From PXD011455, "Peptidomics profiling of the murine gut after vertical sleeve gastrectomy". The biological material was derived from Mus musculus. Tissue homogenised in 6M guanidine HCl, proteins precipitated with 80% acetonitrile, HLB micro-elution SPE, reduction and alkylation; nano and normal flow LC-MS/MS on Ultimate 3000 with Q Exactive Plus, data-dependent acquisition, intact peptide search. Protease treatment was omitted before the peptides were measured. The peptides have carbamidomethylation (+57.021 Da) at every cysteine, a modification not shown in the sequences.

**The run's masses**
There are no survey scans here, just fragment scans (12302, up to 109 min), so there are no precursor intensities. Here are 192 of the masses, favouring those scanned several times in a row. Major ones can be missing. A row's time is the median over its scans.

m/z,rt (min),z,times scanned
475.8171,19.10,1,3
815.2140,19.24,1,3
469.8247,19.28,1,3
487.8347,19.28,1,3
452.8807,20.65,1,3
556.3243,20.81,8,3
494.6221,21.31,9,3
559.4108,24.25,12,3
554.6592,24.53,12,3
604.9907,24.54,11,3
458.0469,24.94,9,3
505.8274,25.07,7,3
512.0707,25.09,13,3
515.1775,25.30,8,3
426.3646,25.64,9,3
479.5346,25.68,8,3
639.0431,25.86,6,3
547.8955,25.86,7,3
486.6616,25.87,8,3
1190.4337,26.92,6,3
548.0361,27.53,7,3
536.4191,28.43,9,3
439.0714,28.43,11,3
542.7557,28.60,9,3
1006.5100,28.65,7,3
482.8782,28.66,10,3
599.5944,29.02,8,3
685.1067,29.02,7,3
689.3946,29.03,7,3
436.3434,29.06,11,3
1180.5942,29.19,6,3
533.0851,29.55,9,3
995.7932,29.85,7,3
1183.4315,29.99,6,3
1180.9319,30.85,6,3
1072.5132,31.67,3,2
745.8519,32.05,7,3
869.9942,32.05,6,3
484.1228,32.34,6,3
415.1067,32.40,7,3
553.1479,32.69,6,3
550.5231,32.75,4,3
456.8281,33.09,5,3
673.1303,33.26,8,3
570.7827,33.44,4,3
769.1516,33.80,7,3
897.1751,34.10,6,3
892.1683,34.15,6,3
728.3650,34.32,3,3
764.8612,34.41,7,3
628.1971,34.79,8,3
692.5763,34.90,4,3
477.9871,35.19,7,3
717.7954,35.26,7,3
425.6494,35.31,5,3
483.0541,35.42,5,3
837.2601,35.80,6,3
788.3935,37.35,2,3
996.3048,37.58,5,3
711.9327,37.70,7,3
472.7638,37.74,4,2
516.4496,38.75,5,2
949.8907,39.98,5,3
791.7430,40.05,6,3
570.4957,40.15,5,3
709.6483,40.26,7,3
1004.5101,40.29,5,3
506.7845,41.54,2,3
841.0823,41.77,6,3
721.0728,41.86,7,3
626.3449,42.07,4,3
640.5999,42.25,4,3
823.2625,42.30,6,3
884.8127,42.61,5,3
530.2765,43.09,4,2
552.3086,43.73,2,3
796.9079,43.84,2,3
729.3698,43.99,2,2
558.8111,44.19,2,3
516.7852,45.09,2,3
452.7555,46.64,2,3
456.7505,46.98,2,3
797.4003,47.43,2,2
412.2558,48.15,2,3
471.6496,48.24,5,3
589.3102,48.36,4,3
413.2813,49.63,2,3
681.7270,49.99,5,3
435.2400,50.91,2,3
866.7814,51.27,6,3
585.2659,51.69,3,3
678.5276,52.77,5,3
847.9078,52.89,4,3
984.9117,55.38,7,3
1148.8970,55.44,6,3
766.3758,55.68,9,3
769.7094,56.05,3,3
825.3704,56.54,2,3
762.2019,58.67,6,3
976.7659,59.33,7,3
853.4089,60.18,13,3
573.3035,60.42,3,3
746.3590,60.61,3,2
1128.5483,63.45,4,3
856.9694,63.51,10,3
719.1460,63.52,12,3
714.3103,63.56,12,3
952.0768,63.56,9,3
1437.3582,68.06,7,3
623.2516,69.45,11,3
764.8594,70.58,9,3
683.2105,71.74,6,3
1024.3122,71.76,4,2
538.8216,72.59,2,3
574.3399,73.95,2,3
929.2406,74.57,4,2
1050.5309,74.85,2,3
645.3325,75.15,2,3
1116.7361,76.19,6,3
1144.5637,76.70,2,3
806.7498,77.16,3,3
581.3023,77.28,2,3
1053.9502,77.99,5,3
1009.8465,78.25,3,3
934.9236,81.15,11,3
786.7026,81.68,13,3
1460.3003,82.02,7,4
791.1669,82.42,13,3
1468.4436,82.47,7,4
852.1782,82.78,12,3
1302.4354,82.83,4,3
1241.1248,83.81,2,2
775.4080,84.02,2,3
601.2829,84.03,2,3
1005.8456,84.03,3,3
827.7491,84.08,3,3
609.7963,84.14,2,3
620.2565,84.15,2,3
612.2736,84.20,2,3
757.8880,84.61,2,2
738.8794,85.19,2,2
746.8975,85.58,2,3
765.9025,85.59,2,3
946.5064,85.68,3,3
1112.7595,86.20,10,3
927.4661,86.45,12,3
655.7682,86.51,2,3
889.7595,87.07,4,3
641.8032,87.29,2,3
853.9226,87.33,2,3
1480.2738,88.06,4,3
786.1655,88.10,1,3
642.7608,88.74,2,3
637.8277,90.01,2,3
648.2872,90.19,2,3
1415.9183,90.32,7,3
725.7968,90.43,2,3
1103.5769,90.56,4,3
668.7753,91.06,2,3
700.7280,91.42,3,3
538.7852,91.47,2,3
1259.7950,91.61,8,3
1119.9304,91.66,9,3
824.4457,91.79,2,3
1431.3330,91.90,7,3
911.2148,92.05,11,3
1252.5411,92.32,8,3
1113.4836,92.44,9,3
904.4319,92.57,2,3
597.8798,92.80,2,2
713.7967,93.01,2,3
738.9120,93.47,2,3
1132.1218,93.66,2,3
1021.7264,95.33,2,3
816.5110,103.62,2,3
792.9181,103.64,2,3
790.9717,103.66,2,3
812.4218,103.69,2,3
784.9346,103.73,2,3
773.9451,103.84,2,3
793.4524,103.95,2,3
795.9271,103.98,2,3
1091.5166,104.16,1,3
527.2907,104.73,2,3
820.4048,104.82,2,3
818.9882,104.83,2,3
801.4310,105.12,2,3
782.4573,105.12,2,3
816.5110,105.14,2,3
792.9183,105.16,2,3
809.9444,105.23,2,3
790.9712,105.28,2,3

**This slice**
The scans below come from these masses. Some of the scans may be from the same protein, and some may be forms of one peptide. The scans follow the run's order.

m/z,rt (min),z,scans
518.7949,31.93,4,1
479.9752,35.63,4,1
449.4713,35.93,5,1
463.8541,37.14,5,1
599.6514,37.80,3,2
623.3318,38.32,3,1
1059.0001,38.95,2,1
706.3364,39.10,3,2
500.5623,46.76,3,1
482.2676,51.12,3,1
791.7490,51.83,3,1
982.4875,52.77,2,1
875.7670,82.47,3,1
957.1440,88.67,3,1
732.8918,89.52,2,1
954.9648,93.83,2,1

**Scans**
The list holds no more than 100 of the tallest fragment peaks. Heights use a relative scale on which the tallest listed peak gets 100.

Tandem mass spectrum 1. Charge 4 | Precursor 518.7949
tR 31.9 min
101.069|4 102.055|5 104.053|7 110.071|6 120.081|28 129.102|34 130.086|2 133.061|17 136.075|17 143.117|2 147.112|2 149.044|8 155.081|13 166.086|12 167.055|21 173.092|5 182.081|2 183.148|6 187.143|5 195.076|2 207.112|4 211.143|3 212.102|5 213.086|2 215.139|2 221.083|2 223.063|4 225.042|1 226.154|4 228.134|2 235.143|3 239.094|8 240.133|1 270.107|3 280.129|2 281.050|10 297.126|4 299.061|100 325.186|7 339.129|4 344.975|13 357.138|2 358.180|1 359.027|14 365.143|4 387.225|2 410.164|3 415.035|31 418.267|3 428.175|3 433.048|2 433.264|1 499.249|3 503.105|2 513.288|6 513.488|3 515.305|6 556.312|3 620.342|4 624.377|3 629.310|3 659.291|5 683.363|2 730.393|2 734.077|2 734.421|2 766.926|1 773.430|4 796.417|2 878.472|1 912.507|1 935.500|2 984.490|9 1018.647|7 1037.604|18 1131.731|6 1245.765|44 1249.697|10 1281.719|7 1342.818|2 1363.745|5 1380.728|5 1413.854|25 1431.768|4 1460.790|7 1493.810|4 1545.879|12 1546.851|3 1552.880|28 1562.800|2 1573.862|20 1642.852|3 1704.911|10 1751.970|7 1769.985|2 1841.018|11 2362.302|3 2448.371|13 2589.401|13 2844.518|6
Fragment annotation: y1 (133.061), b2 (226.154), b9 (1018.647), b10 (1131.731), b11 (1245.765), b12 (1342.818), b13 (1413.854), b17 (1769.985), b18 (1841.018), b17-H2O (1751.970), b18-NH3++ (912.507), immonium Q (101.069)
ID: PKKKPTPIQLNPAPDGSAVN, 0.90

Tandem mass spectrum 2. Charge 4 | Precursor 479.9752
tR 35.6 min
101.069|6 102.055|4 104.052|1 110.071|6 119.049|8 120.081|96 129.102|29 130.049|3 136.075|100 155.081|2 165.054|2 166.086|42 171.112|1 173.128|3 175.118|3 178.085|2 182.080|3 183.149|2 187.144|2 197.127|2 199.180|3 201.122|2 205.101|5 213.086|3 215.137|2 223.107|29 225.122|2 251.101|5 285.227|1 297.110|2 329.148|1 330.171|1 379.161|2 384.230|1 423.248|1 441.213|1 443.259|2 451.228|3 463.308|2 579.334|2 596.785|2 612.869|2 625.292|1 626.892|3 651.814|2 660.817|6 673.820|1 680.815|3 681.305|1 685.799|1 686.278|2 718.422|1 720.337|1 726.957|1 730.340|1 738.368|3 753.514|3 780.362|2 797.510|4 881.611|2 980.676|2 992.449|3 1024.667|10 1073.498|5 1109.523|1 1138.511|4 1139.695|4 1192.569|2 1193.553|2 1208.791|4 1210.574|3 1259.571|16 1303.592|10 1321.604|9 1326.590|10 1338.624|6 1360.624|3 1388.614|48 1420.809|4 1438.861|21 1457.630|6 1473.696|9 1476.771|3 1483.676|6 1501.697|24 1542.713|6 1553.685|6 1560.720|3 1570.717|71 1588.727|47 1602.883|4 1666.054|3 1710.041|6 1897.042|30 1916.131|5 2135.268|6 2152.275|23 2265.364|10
Fragment annotation: y1 (166.086), y2 (329.148), b2 (251.101), b3 (379.161), b10 (1259.571), b11 (1388.614), b12 (1501.697), b13 (1588.727), b11-H2O++ (685.799), b12-H2O (1483.676), b13-H2O (1570.717), a2 (223.107), a11 (1360.624), a12 (1473.696), LS-CO internal (173.128), LS internal (201.122), immonium Q (101.069), immonium E (102.055), immonium H (110.071), immonium F (120.081), immonium Y (136.075)
ID: SYQTNKERHDELSYF, 0.99

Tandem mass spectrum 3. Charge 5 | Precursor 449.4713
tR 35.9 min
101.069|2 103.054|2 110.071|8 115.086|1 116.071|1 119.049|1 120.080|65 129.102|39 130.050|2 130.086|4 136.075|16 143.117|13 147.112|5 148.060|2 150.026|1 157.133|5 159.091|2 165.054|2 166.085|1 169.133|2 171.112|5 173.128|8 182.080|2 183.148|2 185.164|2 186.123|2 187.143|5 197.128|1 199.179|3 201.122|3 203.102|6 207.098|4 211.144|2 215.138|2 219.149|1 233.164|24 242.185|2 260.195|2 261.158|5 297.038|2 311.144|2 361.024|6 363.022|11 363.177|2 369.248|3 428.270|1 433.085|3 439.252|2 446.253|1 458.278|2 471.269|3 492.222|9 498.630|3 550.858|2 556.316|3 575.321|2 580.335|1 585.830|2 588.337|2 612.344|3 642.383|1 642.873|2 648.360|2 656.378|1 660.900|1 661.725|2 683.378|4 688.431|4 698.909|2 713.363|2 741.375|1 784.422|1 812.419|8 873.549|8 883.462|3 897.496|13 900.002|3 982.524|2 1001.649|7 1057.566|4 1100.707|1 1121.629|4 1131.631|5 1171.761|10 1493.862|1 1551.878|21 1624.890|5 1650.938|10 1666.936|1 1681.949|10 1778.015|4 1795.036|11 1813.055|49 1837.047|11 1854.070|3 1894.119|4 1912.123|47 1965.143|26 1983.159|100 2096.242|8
Fragment annotation: y1 (147.112), y2 (260.195), y6+++ (211.144), y7 (688.431), y9 (873.549), y10 (1001.649), y11 (1100.707), y11++ (550.858), y18 (1813.055), y19 (1912.123), y20 (1983.159), y20+++ (661.725), y21 (2096.242), b2 (261.158), y1-H2O (129.102), y1-NH3 (130.086), y2-H2O (242.185), y9-H2O++ (428.270), y13-NH3++ (642.383), y18-H2O (1795.036), y19-H2O (1894.119), y20-H2O (1965.143), a2 (233.164), AV-CO internal (143.117), AV internal (171.112), KG internal (186.123), immonium F (120.080)
ID: FLAVLRGDAEAVKGKGSGKVLK, 0.99

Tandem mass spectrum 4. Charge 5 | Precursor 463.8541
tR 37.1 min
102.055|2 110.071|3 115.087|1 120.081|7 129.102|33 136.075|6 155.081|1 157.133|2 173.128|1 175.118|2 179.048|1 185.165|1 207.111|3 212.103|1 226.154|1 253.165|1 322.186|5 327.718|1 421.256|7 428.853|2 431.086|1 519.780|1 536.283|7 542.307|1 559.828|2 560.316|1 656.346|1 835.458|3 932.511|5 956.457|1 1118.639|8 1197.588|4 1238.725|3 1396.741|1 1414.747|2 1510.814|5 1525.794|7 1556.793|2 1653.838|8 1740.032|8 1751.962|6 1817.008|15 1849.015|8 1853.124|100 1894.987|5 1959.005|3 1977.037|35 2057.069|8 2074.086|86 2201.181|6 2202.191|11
Fragment annotation: y1 (175.118), y2 (322.186), y3 (421.256), y4 (536.283), y9 (1118.639), y9++ (559.828), y16 (1817.008), y17 (1977.037), y18 (2074.086), y19 (2202.191), b11 (1197.588), b17 (1894.987), y18-NH3 (2057.069), KP internal (226.154), immonium E (102.055), immonium F (120.081)
ID: [+42.0106]-AKPCGVRLSGEARKQVDVFR, 0.90

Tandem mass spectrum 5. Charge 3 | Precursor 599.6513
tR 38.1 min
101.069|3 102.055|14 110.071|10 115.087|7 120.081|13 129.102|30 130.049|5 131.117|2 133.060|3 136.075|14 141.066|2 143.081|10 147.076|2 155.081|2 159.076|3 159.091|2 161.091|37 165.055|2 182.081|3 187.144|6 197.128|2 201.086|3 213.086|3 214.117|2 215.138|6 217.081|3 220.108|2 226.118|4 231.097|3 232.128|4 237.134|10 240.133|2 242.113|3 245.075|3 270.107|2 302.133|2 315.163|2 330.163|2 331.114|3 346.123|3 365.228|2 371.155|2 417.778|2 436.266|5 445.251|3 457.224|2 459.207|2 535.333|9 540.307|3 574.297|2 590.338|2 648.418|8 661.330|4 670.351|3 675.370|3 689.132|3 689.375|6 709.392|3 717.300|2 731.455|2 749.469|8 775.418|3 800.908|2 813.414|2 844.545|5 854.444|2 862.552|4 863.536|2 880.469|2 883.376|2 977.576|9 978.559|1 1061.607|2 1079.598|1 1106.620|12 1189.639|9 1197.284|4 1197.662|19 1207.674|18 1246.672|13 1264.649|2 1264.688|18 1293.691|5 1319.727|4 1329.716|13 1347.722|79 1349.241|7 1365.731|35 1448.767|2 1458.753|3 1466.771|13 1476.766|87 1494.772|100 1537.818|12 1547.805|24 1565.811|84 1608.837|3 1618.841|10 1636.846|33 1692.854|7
Fragment annotation: y2 (161.091), y3 (232.128), b2 (237.134), b3 (365.228), b4 (436.266), b5 (535.333), b6 (648.418), b7 (749.469), b8 (862.552), b9 (977.576), b10 (1106.620), b11 (1207.674), b12 (1264.688), b13 (1365.731), b14 (1494.772), b15 (1565.811), b16 (1636.846), b17++ (854.444), y2-H2O (143.081), y3-H2O (214.117), b7-H2O (731.455), b8-H2O (844.545), b12-H2O (1246.672), b13-H2O (1347.722), b14-H2O (1476.766), b15-H2O (1547.805), b16-H2O (1618.841), a15 (1537.818), TG-H2O internal (141.066), TG internal (159.076), LT-CO internal (187.144), LT-H2O internal (197.128), EA internal (201.086), ET-H2O internal (213.086), LT internal (215.138), DE-CO internal (217.081), ET internal (231.097), DE internal (245.075), TEA internal (302.133), TID internal (330.163), DET internal (346.123), TIDE internal (459.207), immonium E (102.055), immonium H (110.071)
ID: VHKAVLTIDETGTEAAAA, 0.99

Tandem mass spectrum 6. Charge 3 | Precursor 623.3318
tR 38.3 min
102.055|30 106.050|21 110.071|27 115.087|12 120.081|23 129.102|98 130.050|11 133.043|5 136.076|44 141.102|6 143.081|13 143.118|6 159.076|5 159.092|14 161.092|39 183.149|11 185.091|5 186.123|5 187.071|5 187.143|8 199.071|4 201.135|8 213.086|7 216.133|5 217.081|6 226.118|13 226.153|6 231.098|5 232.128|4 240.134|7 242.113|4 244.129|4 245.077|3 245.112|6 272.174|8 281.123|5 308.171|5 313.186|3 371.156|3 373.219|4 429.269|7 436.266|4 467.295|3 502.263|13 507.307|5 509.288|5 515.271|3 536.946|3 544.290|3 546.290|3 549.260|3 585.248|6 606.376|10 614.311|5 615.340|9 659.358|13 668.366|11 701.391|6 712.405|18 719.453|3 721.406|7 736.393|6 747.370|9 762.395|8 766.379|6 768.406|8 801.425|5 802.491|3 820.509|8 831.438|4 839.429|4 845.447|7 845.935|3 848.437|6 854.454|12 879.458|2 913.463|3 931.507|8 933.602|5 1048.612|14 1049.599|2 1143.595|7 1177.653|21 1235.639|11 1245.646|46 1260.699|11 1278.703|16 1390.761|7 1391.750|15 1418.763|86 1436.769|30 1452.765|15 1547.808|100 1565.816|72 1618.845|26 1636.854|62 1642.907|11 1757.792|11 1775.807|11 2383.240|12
Against scan 5, this peptide measures about 71.04 Da heavier. The peaks in common include that scan's y2 and y3. Moved by the same mass: that scan's b2 to 308.171 (b3 here), b3 to 436.266 (b4 here), b4 to 507.307 (b5 here), b5 to 606.376 (b6 here), b6 to 719.453 (b7 here).
Fragment annotation: y2 (161.092), y3 (232.128), b3 (308.171), b4 (436.266), b5 (507.307), b6 (606.376), b7 (719.453), b8 (820.509), b9++ (467.295), b10 (1048.612), b11 (1177.653), b12 (1278.703), b13++ (668.366), b14 (1436.769), b15 (1565.816), b16 (1636.854), b17++ (854.454), y2-H2O (143.081), b8-H2O (802.491), b12-H2O (1260.699), b13-H2O++ (659.358), b14-H2O (1418.763), b15-H2O (1547.808), b16-H2O (1618.845), b17-H2O++ (845.447), b17-NH3++ (845.935), a2 (143.118), TG internal (159.076), ET-H2O internal (213.086), DE-CO internal (217.081), ET internal (231.098), DE internal (245.077), immonium E (102.055), immonium H (110.071)
ID: AVHKAVLTIDETGTEAAAA, 0.99

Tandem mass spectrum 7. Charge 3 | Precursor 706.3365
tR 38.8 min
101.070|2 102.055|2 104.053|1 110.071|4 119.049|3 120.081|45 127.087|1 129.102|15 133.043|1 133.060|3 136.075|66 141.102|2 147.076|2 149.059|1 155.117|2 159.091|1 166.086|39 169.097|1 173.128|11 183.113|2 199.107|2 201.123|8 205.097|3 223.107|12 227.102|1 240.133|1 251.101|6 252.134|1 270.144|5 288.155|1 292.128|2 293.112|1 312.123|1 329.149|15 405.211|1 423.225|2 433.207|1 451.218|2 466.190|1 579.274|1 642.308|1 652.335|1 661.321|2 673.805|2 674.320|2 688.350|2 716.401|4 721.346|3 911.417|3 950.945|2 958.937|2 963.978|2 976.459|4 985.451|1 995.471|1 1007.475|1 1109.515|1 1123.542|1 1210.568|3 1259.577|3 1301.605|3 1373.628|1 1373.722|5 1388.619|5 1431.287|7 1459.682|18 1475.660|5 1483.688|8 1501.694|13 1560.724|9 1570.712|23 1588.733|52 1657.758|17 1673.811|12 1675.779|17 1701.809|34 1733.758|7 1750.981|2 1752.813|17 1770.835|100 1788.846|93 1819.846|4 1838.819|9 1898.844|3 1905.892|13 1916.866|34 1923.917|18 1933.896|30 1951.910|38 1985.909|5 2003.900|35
Relative to scan 2, the neutral mass is about 200.12 Da heavier. Recurring here: scan 2's y1 and y2. Shifted by that mass: that scan's b2 to 451.218 (b4 here), b3 to 579.274 (b5 here), b10 to 1459.682 (b12 here), b11 to 1588.733 (b13 here), b12 to 1701.809 (b14 here).
Fragment annotation: y1 (166.086), y2 (329.149), y15 (1916.866), y15++ (958.937), y16 (2003.900), b2 (201.123), b3 (288.155), b4 (451.218), b5 (579.274), b12 (1459.682), b13 (1588.733), b14 (1701.809), b15 (1788.846), b16 (1951.910), b16++ (976.459), y15-H2O (1898.844), y16-H2O (1985.909), b2-H2O (183.113), b3-H2O (270.144), b4-H2O (433.207), b12-H2O++ (721.346), b13-H2O (1570.712), b15-H2O (1770.835), b16-H2O (1933.896), a2 (173.128), a4 (423.225), a14 (1673.811), a16 (1923.917), SY-CO internal (223.107), SY internal (251.101), YQ internal (292.128), SSYQ internal (466.190), immonium Q (101.070), immonium E (102.055), immonium H (110.071), immonium F (120.081), immonium Y (136.075)
ID: LSSYQTNKERHDELSYF, 0.99

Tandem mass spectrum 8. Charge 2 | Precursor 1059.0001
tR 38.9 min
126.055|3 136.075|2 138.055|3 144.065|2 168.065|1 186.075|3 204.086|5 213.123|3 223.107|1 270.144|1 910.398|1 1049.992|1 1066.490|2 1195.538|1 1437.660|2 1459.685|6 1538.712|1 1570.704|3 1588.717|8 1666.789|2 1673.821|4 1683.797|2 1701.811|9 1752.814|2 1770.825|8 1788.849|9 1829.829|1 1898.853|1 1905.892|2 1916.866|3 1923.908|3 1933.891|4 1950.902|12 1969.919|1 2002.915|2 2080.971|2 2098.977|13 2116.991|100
The same neutral mass as scan 7, at another charge and at about the same time. The peaks in common include that scan's b12, b13, b14, b15 and y15.
Fragment annotation: y7 (910.398), y8 (1066.490), y9 (1195.538), y11 (1437.660), y12 (1538.712), y13 (1666.789), y14 (1829.829), y15 (1916.866), b12 (1459.685), b13 (1588.717), b14 (1701.811), b15 (1788.849), y15-H2O (1898.853), b3-H2O (270.144), b13-H2O (1570.704), b14-H2O (1683.797), b15-H2O (1770.825), b16-H2O (1933.891), a14 (1673.821), precursor-H2O++ (1049.992), precursor (2116.991), immonium Y (136.075)
ID: LSSYQTNKERHDELSYF, 0.99

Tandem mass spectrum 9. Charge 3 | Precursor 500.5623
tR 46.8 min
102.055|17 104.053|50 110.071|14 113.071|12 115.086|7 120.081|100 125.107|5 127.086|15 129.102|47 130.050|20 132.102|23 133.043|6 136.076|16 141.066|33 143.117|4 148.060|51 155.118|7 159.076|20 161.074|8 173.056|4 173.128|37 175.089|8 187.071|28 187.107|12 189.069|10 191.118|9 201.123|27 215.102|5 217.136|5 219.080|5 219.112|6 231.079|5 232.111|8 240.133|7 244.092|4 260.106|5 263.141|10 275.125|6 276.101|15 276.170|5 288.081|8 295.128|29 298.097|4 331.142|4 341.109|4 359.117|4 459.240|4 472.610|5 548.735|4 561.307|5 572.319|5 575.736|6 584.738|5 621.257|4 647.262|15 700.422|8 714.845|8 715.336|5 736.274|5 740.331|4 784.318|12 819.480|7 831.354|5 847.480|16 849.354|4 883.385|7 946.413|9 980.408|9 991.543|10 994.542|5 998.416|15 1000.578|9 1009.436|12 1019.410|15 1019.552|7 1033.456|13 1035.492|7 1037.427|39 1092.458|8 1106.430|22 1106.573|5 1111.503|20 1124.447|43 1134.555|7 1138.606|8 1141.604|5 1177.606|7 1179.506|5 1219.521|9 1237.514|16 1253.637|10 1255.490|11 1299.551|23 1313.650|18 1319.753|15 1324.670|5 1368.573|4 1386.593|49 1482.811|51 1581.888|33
Fragment annotation: y1 (132.102), y2 (263.141), y5 (647.262), y6 (784.318), y7 (883.385), y8 (998.416), y9 (1111.503), y11 (1299.551), y12 (1386.593), b2 (201.123), b12 (1368.573), y8-H2O (980.408), b3-H2O (240.133), b11-H2O (1219.521), a2 (173.128), SGM internal (276.101), immonium M (104.053), immonium H (110.071), immonium C(cam) (133.043)
ID: LSGMLDVHHCSML, 0.90
Likely also present: ADGDFKIKCVAFE/3 at m/z 500.58, with y1 (148.060), b2 (187.071), b3 (244.092), y2 (295.128), b4 (359.117), y8 (994.542), b9 (1035.492), b10 (1134.555), y9 (1141.604), y11 (1313.650)

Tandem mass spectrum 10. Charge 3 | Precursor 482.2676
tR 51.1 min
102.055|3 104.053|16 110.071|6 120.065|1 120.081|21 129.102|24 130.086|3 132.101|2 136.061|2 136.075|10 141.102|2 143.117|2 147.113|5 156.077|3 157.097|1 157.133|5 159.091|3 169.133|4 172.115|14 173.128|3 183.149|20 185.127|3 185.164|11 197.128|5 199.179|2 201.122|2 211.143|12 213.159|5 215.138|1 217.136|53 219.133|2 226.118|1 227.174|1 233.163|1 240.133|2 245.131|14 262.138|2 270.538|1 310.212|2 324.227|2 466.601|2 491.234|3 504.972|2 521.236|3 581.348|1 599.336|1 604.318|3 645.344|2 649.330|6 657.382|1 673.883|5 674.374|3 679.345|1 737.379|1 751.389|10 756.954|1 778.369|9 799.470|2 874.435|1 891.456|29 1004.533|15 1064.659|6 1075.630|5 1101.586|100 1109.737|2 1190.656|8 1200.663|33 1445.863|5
Fragment annotation: y1 (147.113), y2 (262.138), y4 (521.236), y5 (649.330), y6 (778.369), y7 (891.456), y8 (1004.533), y9 (1101.586), y10 (1200.663), y11++ (657.382), b2 (245.131), y1-H2O (129.102), y1-NH3 (130.086), y7-NH3 (874.435), a2 (217.136), VP-CO internal (169.133), PI-CO internal (183.149), IV-CO internal (185.164), VP internal (197.128), IL-CO internal (199.179), PI internal (211.143), IV internal (213.159), IL internal (227.174), IVP internal (310.212), PIL internal (324.227), immonium E (102.055), immonium M (104.053)
ID: MIVPILEKMQDK, 0.99

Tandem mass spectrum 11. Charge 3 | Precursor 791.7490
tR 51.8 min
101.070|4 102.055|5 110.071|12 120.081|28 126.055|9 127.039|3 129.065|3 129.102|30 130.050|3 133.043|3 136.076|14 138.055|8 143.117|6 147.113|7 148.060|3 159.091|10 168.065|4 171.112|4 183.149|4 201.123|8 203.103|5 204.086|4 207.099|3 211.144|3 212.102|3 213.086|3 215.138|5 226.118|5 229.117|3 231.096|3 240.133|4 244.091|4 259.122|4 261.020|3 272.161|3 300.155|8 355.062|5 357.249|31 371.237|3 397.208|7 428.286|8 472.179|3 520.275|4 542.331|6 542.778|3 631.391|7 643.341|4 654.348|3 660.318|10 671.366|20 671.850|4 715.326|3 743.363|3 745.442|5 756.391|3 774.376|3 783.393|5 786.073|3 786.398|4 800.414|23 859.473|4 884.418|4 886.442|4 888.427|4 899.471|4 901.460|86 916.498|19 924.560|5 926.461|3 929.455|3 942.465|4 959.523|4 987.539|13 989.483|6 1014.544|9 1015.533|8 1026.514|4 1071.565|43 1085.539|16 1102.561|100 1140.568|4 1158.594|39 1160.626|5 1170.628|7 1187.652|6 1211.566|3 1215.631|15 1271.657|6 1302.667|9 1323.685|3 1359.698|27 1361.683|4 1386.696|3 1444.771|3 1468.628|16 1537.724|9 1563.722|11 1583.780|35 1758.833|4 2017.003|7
Fragment annotation: y1 (147.113), y3 (357.249), y4 (428.286), y5 (542.331), y6 (671.366), y7 (800.414), y8 (901.460), y9 (1014.544), y10 (1071.565), y11 (1158.594), y13 (1386.696), b2 (215.138), b3 (371.237), b5 (631.391), b6 (745.442), b7 (859.473), b8 (916.498), b9 (987.539), b10 (1102.561), b12 (1302.667), b13 (1359.698), b19 (2017.003), y1-H2O (129.102), y6-NH3 (654.348), y7-NH3 (783.393), b8-NH3 (899.471), b10-NH3 (1085.539), b10-H2O++ (542.778), precursor-NH3+++ (786.073), GA-CO internal (101.070), GA internal (129.065), GI-CO internal (143.117), GI internal (171.112), PL-CO internal (183.149), LS internal (201.123), TE-CO internal (203.103), PL internal (211.144), TE-H2O internal (213.086), DL internal (229.117), TE internal (231.096), EN internal (244.091), GIT internal (272.161), ADL internal (300.155), immonium E (102.055), immonium F (120.081)
ID: ITRIFNNGADLSGITEENAPLK, 0.99

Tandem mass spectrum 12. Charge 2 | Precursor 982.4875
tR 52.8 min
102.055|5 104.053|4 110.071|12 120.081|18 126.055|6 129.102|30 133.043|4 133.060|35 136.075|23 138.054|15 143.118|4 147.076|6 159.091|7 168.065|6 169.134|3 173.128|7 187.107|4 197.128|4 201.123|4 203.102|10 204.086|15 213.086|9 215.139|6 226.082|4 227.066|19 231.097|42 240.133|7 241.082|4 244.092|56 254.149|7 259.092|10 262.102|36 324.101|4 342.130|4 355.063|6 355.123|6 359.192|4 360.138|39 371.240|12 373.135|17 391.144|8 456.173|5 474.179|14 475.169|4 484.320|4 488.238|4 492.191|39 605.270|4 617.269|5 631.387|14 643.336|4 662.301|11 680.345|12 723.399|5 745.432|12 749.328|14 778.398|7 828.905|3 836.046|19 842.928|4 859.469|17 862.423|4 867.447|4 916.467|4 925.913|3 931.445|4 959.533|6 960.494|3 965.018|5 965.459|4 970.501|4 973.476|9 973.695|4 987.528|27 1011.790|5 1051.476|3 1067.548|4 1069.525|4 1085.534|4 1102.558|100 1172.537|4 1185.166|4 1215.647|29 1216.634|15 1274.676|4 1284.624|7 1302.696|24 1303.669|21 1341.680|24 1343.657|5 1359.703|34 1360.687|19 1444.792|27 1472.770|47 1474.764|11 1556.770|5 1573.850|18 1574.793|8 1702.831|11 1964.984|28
Compared with scan 11, this peptide measures about 409.26 Da lighter. Shared peaks include that scan's b3, b5, b6, b7, b9, b10, b12 and b13. Moved by the same mass: that scan's y6 to 262.102 (y2 here), y7 to 391.144 (y3 here), y8 to 492.191 (y4 here), y9 to 605.270 (y5 here), y10 to 662.301 (y6 here).
Fragment annotation: y1 (133.060), y2 (262.102), y3 (391.144), y4 (492.191), y5 (605.270), y6 (662.301), y7 (749.328), y8 (862.423), b2 (215.139), b3 (371.240), b4 (484.320), b5 (631.387), b6 (745.432), b7 (859.469), b9 (987.528), b10 (1102.558), b11 (1215.647), b12 (1302.696), b13 (1359.703), b13++ (680.345), b14 (1472.770), b15 (1573.850), b17++ (916.467), y2-H2O (244.092), y3-H2O (373.135), y4-H2O (474.179), y4-NH3 (475.169), b2-H2O (197.128), b9-NH3 (970.501), b10-NH3 (1085.534), b12-NH3++ (643.336), b13-H2O (1341.680), b16-H2O++ (842.928), a9 (959.533), a12 (1274.676), a14 (1444.792), precursor-H2O++ (973.476), LS-CO internal (173.128), LS internal (201.123), TE-CO internal (203.102), TE-H2O internal (213.086), TE internal (231.097), EE-H2O internal (241.082), EE internal (259.092), TEE-H2O internal (342.130), SGIT internal (359.192), TEE internal (360.138), immonium E (102.055), immonium F (120.081)
ID: ITRIFNNGADLSGITEEN, 0.99

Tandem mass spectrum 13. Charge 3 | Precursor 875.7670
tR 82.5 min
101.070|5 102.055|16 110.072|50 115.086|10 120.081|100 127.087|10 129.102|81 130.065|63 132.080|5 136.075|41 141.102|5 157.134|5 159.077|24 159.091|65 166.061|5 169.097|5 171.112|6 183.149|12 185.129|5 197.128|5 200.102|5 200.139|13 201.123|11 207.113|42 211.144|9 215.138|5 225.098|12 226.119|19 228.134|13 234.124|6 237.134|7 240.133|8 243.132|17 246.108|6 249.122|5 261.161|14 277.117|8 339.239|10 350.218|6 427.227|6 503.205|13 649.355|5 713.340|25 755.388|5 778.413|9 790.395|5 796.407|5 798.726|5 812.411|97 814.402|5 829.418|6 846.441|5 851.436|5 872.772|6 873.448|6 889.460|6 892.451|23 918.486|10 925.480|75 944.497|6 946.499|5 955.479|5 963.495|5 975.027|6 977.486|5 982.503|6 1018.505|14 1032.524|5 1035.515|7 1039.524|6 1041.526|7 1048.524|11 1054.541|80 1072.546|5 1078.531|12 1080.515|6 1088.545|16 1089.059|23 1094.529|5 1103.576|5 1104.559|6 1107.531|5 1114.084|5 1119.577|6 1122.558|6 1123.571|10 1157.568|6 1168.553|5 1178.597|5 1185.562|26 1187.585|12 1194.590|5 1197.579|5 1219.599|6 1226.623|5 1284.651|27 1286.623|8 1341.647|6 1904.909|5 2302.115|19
Fragment annotation: y11 (1341.647), b2 (225.098), b4 (503.205), b6 (713.340), b7 (812.411), b8 (925.480), b9 (1054.541), b10 (1185.562), b11 (1284.651), b18++ (1088.545), y2-H2O (159.077), y3-H2O (246.108), PI-CO internal (183.149), VP internal (197.128), PI internal (211.144), LE-CO internal (215.138), LE internal (243.132), FE-CO internal (249.122), FE internal (277.117), PLK internal (339.239), PLKYFE internal (778.413), immonium E (102.055), immonium H (110.072), immonium F (120.081), immonium Y (136.075), immonium W (159.091)
ID: HSFMPIVLEMVPLKYFENWSAS, 0.90

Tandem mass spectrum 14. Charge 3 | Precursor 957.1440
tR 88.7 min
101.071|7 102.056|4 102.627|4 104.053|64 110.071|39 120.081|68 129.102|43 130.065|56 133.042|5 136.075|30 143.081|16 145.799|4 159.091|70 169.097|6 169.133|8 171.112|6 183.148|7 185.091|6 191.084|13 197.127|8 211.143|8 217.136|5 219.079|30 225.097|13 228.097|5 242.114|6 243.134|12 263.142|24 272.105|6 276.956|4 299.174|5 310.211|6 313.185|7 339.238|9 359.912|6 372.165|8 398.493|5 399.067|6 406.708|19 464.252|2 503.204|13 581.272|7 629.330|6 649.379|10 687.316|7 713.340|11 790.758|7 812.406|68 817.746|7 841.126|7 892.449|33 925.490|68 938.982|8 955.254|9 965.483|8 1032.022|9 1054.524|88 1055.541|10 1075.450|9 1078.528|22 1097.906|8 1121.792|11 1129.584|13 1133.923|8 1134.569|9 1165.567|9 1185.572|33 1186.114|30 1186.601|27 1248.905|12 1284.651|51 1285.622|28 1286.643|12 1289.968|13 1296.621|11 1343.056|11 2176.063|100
Relative to scan 13, this peptide measures about 244.13 Da heavier. The peaks in common include scan 13's b2, b4, b6, b7, b8, b9, b10 and b11.
Fragment annotation: y2 (263.142), b2 (225.097), b3 (372.165), b4 (503.204), b6 (713.340), b7 (812.406), b7++ (406.708), b8 (925.490), b9 (1054.524), b10 (1185.572), b11 (1284.651), b18 (2176.063), VP-CO internal (169.133), PI-CO internal (183.148), SM-CO internal (191.084), VP internal (197.127), PI internal (211.143), SM internal (219.079), LE internal (243.134), PIV internal (310.211), PLK internal (339.238), immonium E (102.056), immonium M (104.053), immonium H (110.071), immonium F (120.081), immonium Y (136.075), immonium W (159.091)
ID: HSFMPIVLEMVPLKYFENWSASMI, 0.90

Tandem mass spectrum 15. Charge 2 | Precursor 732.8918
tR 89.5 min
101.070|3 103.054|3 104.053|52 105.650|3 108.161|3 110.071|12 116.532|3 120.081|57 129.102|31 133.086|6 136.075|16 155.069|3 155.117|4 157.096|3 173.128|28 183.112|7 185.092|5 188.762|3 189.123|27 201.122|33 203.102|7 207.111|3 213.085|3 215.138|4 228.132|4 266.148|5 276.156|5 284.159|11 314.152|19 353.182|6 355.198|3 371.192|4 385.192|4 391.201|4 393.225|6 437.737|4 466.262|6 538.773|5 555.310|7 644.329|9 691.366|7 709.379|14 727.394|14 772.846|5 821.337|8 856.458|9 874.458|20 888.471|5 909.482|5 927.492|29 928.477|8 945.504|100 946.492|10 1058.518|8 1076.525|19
Fragment annotation: y2 (189.123), y3 (276.156), b2 (185.092), b3 (284.159), b4 (371.192), b6 (555.310), b8 (727.394), b9 (874.458), b10 (945.504), b11 (1076.525), b3-H2O (266.148), b4-H2O (353.182), b5-H2O (466.262), b8-H2O (709.379), b9-H2O (856.458), b10-H2O (927.492), b11-H2O (1058.518), a2 (157.096), SI-CO internal (173.128), SI-H2O internal (183.112), SI internal (201.122), immonium M (104.053), immonium F (120.081)
ID: SPVSIATAFAMLSLG, 0.99

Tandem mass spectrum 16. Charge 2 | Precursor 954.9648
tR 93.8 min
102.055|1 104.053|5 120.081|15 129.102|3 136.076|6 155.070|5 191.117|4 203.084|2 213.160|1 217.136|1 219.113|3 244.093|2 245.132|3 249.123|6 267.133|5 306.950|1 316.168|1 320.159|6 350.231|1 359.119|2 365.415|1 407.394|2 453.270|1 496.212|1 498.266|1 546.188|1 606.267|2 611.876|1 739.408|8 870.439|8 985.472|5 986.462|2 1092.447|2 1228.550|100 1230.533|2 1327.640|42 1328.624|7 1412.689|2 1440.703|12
Fragment annotation: y2 (267.133), b4 (498.266), b6 (739.408), b7 (870.439), b8 (985.472), b10 (1228.550), b11 (1327.640), b12 (1440.703), y1-H2O (102.055), y2-H2O (249.123), y3-H2O (320.159), b10-NH3++ (606.267), AF-CO internal (191.117), MA internal (203.084), VL internal (213.160), LM-CO internal (217.136), AF internal (219.113), NE internal (244.093), LM internal (245.132), LMA internal (316.168), DNE internal (359.119), immonium M (104.053), immonium F (120.081)
ID: [+42.0106]-ADLRQLMDNEVLMAFT, 0.99

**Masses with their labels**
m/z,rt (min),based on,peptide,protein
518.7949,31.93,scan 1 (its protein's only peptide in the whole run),PKKKPTPIQLNPAPDGSAVN,Map2k1 (rests on one peptide)
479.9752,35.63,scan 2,SYQTNKERHDELSYF,Cstb
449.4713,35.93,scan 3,FLAVLRGDAEAVKGKGSGKVLK,Lgmn
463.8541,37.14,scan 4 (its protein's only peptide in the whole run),[+42.0106]-AKPCGVRLSGEARKQVDVFR,Psme2 (rests on one peptide)
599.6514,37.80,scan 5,VHKAVLTIDETGTEAAAA,Serpina1d (or a close relative)
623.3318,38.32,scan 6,AVHKAVLTIDETGTEAAAA,Serpina1d (or a close relative)
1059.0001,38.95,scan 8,LSSYQTNKERHDELSYF,Cstb
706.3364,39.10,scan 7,LSSYQTNKERHDELSYF,Cstb
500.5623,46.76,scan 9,LSGMLDVHHCSML,Serpina1d
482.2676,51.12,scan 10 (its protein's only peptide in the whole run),MIVPILEKMQDK,Ilk (rests on one peptide)
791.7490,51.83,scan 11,ITRIFNNGADLSGITEENAPLK,Serpina1d (or a close relative)
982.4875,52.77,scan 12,ITRIFNNGADLSGITEEN,Serpina1d (or a close relative)
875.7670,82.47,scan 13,HSFMPIVLEMVPLKYFENWSAS,Mtco2
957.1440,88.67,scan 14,HSFMPIVLEMVPLKYFENWSASMI,Mtco2
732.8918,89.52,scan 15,SPVSIATAFAMLSLG,Serpina1d (or a close relative)
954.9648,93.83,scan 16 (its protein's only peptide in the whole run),[+42.0106]-ADLRQLMDNEVLMAFT,Mgst1 (rests on one peptide)

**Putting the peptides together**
- Scans 2, 7 and 8: 2 peptides of Cystatin-B (Cstb, Q62426). These scans cover residues 82-98 of its 98 residues.
- Scans 5, 6, 9, 11, 12 and 15: 6 peptides of Alpha-1-antitrypsin 1-4 (Serpina1d, Q00897). These scans cover residues 71-85, 241-253, 326-347 and 351-369 of its 413 residues. 5 of the peptides could also come from a close relative.
- Scans 13 and 14: 2 peptides of Cytochrome c oxidase subunit 2 (Mtco2, P00405). These scans cover residues 204-227 of its 227 residues.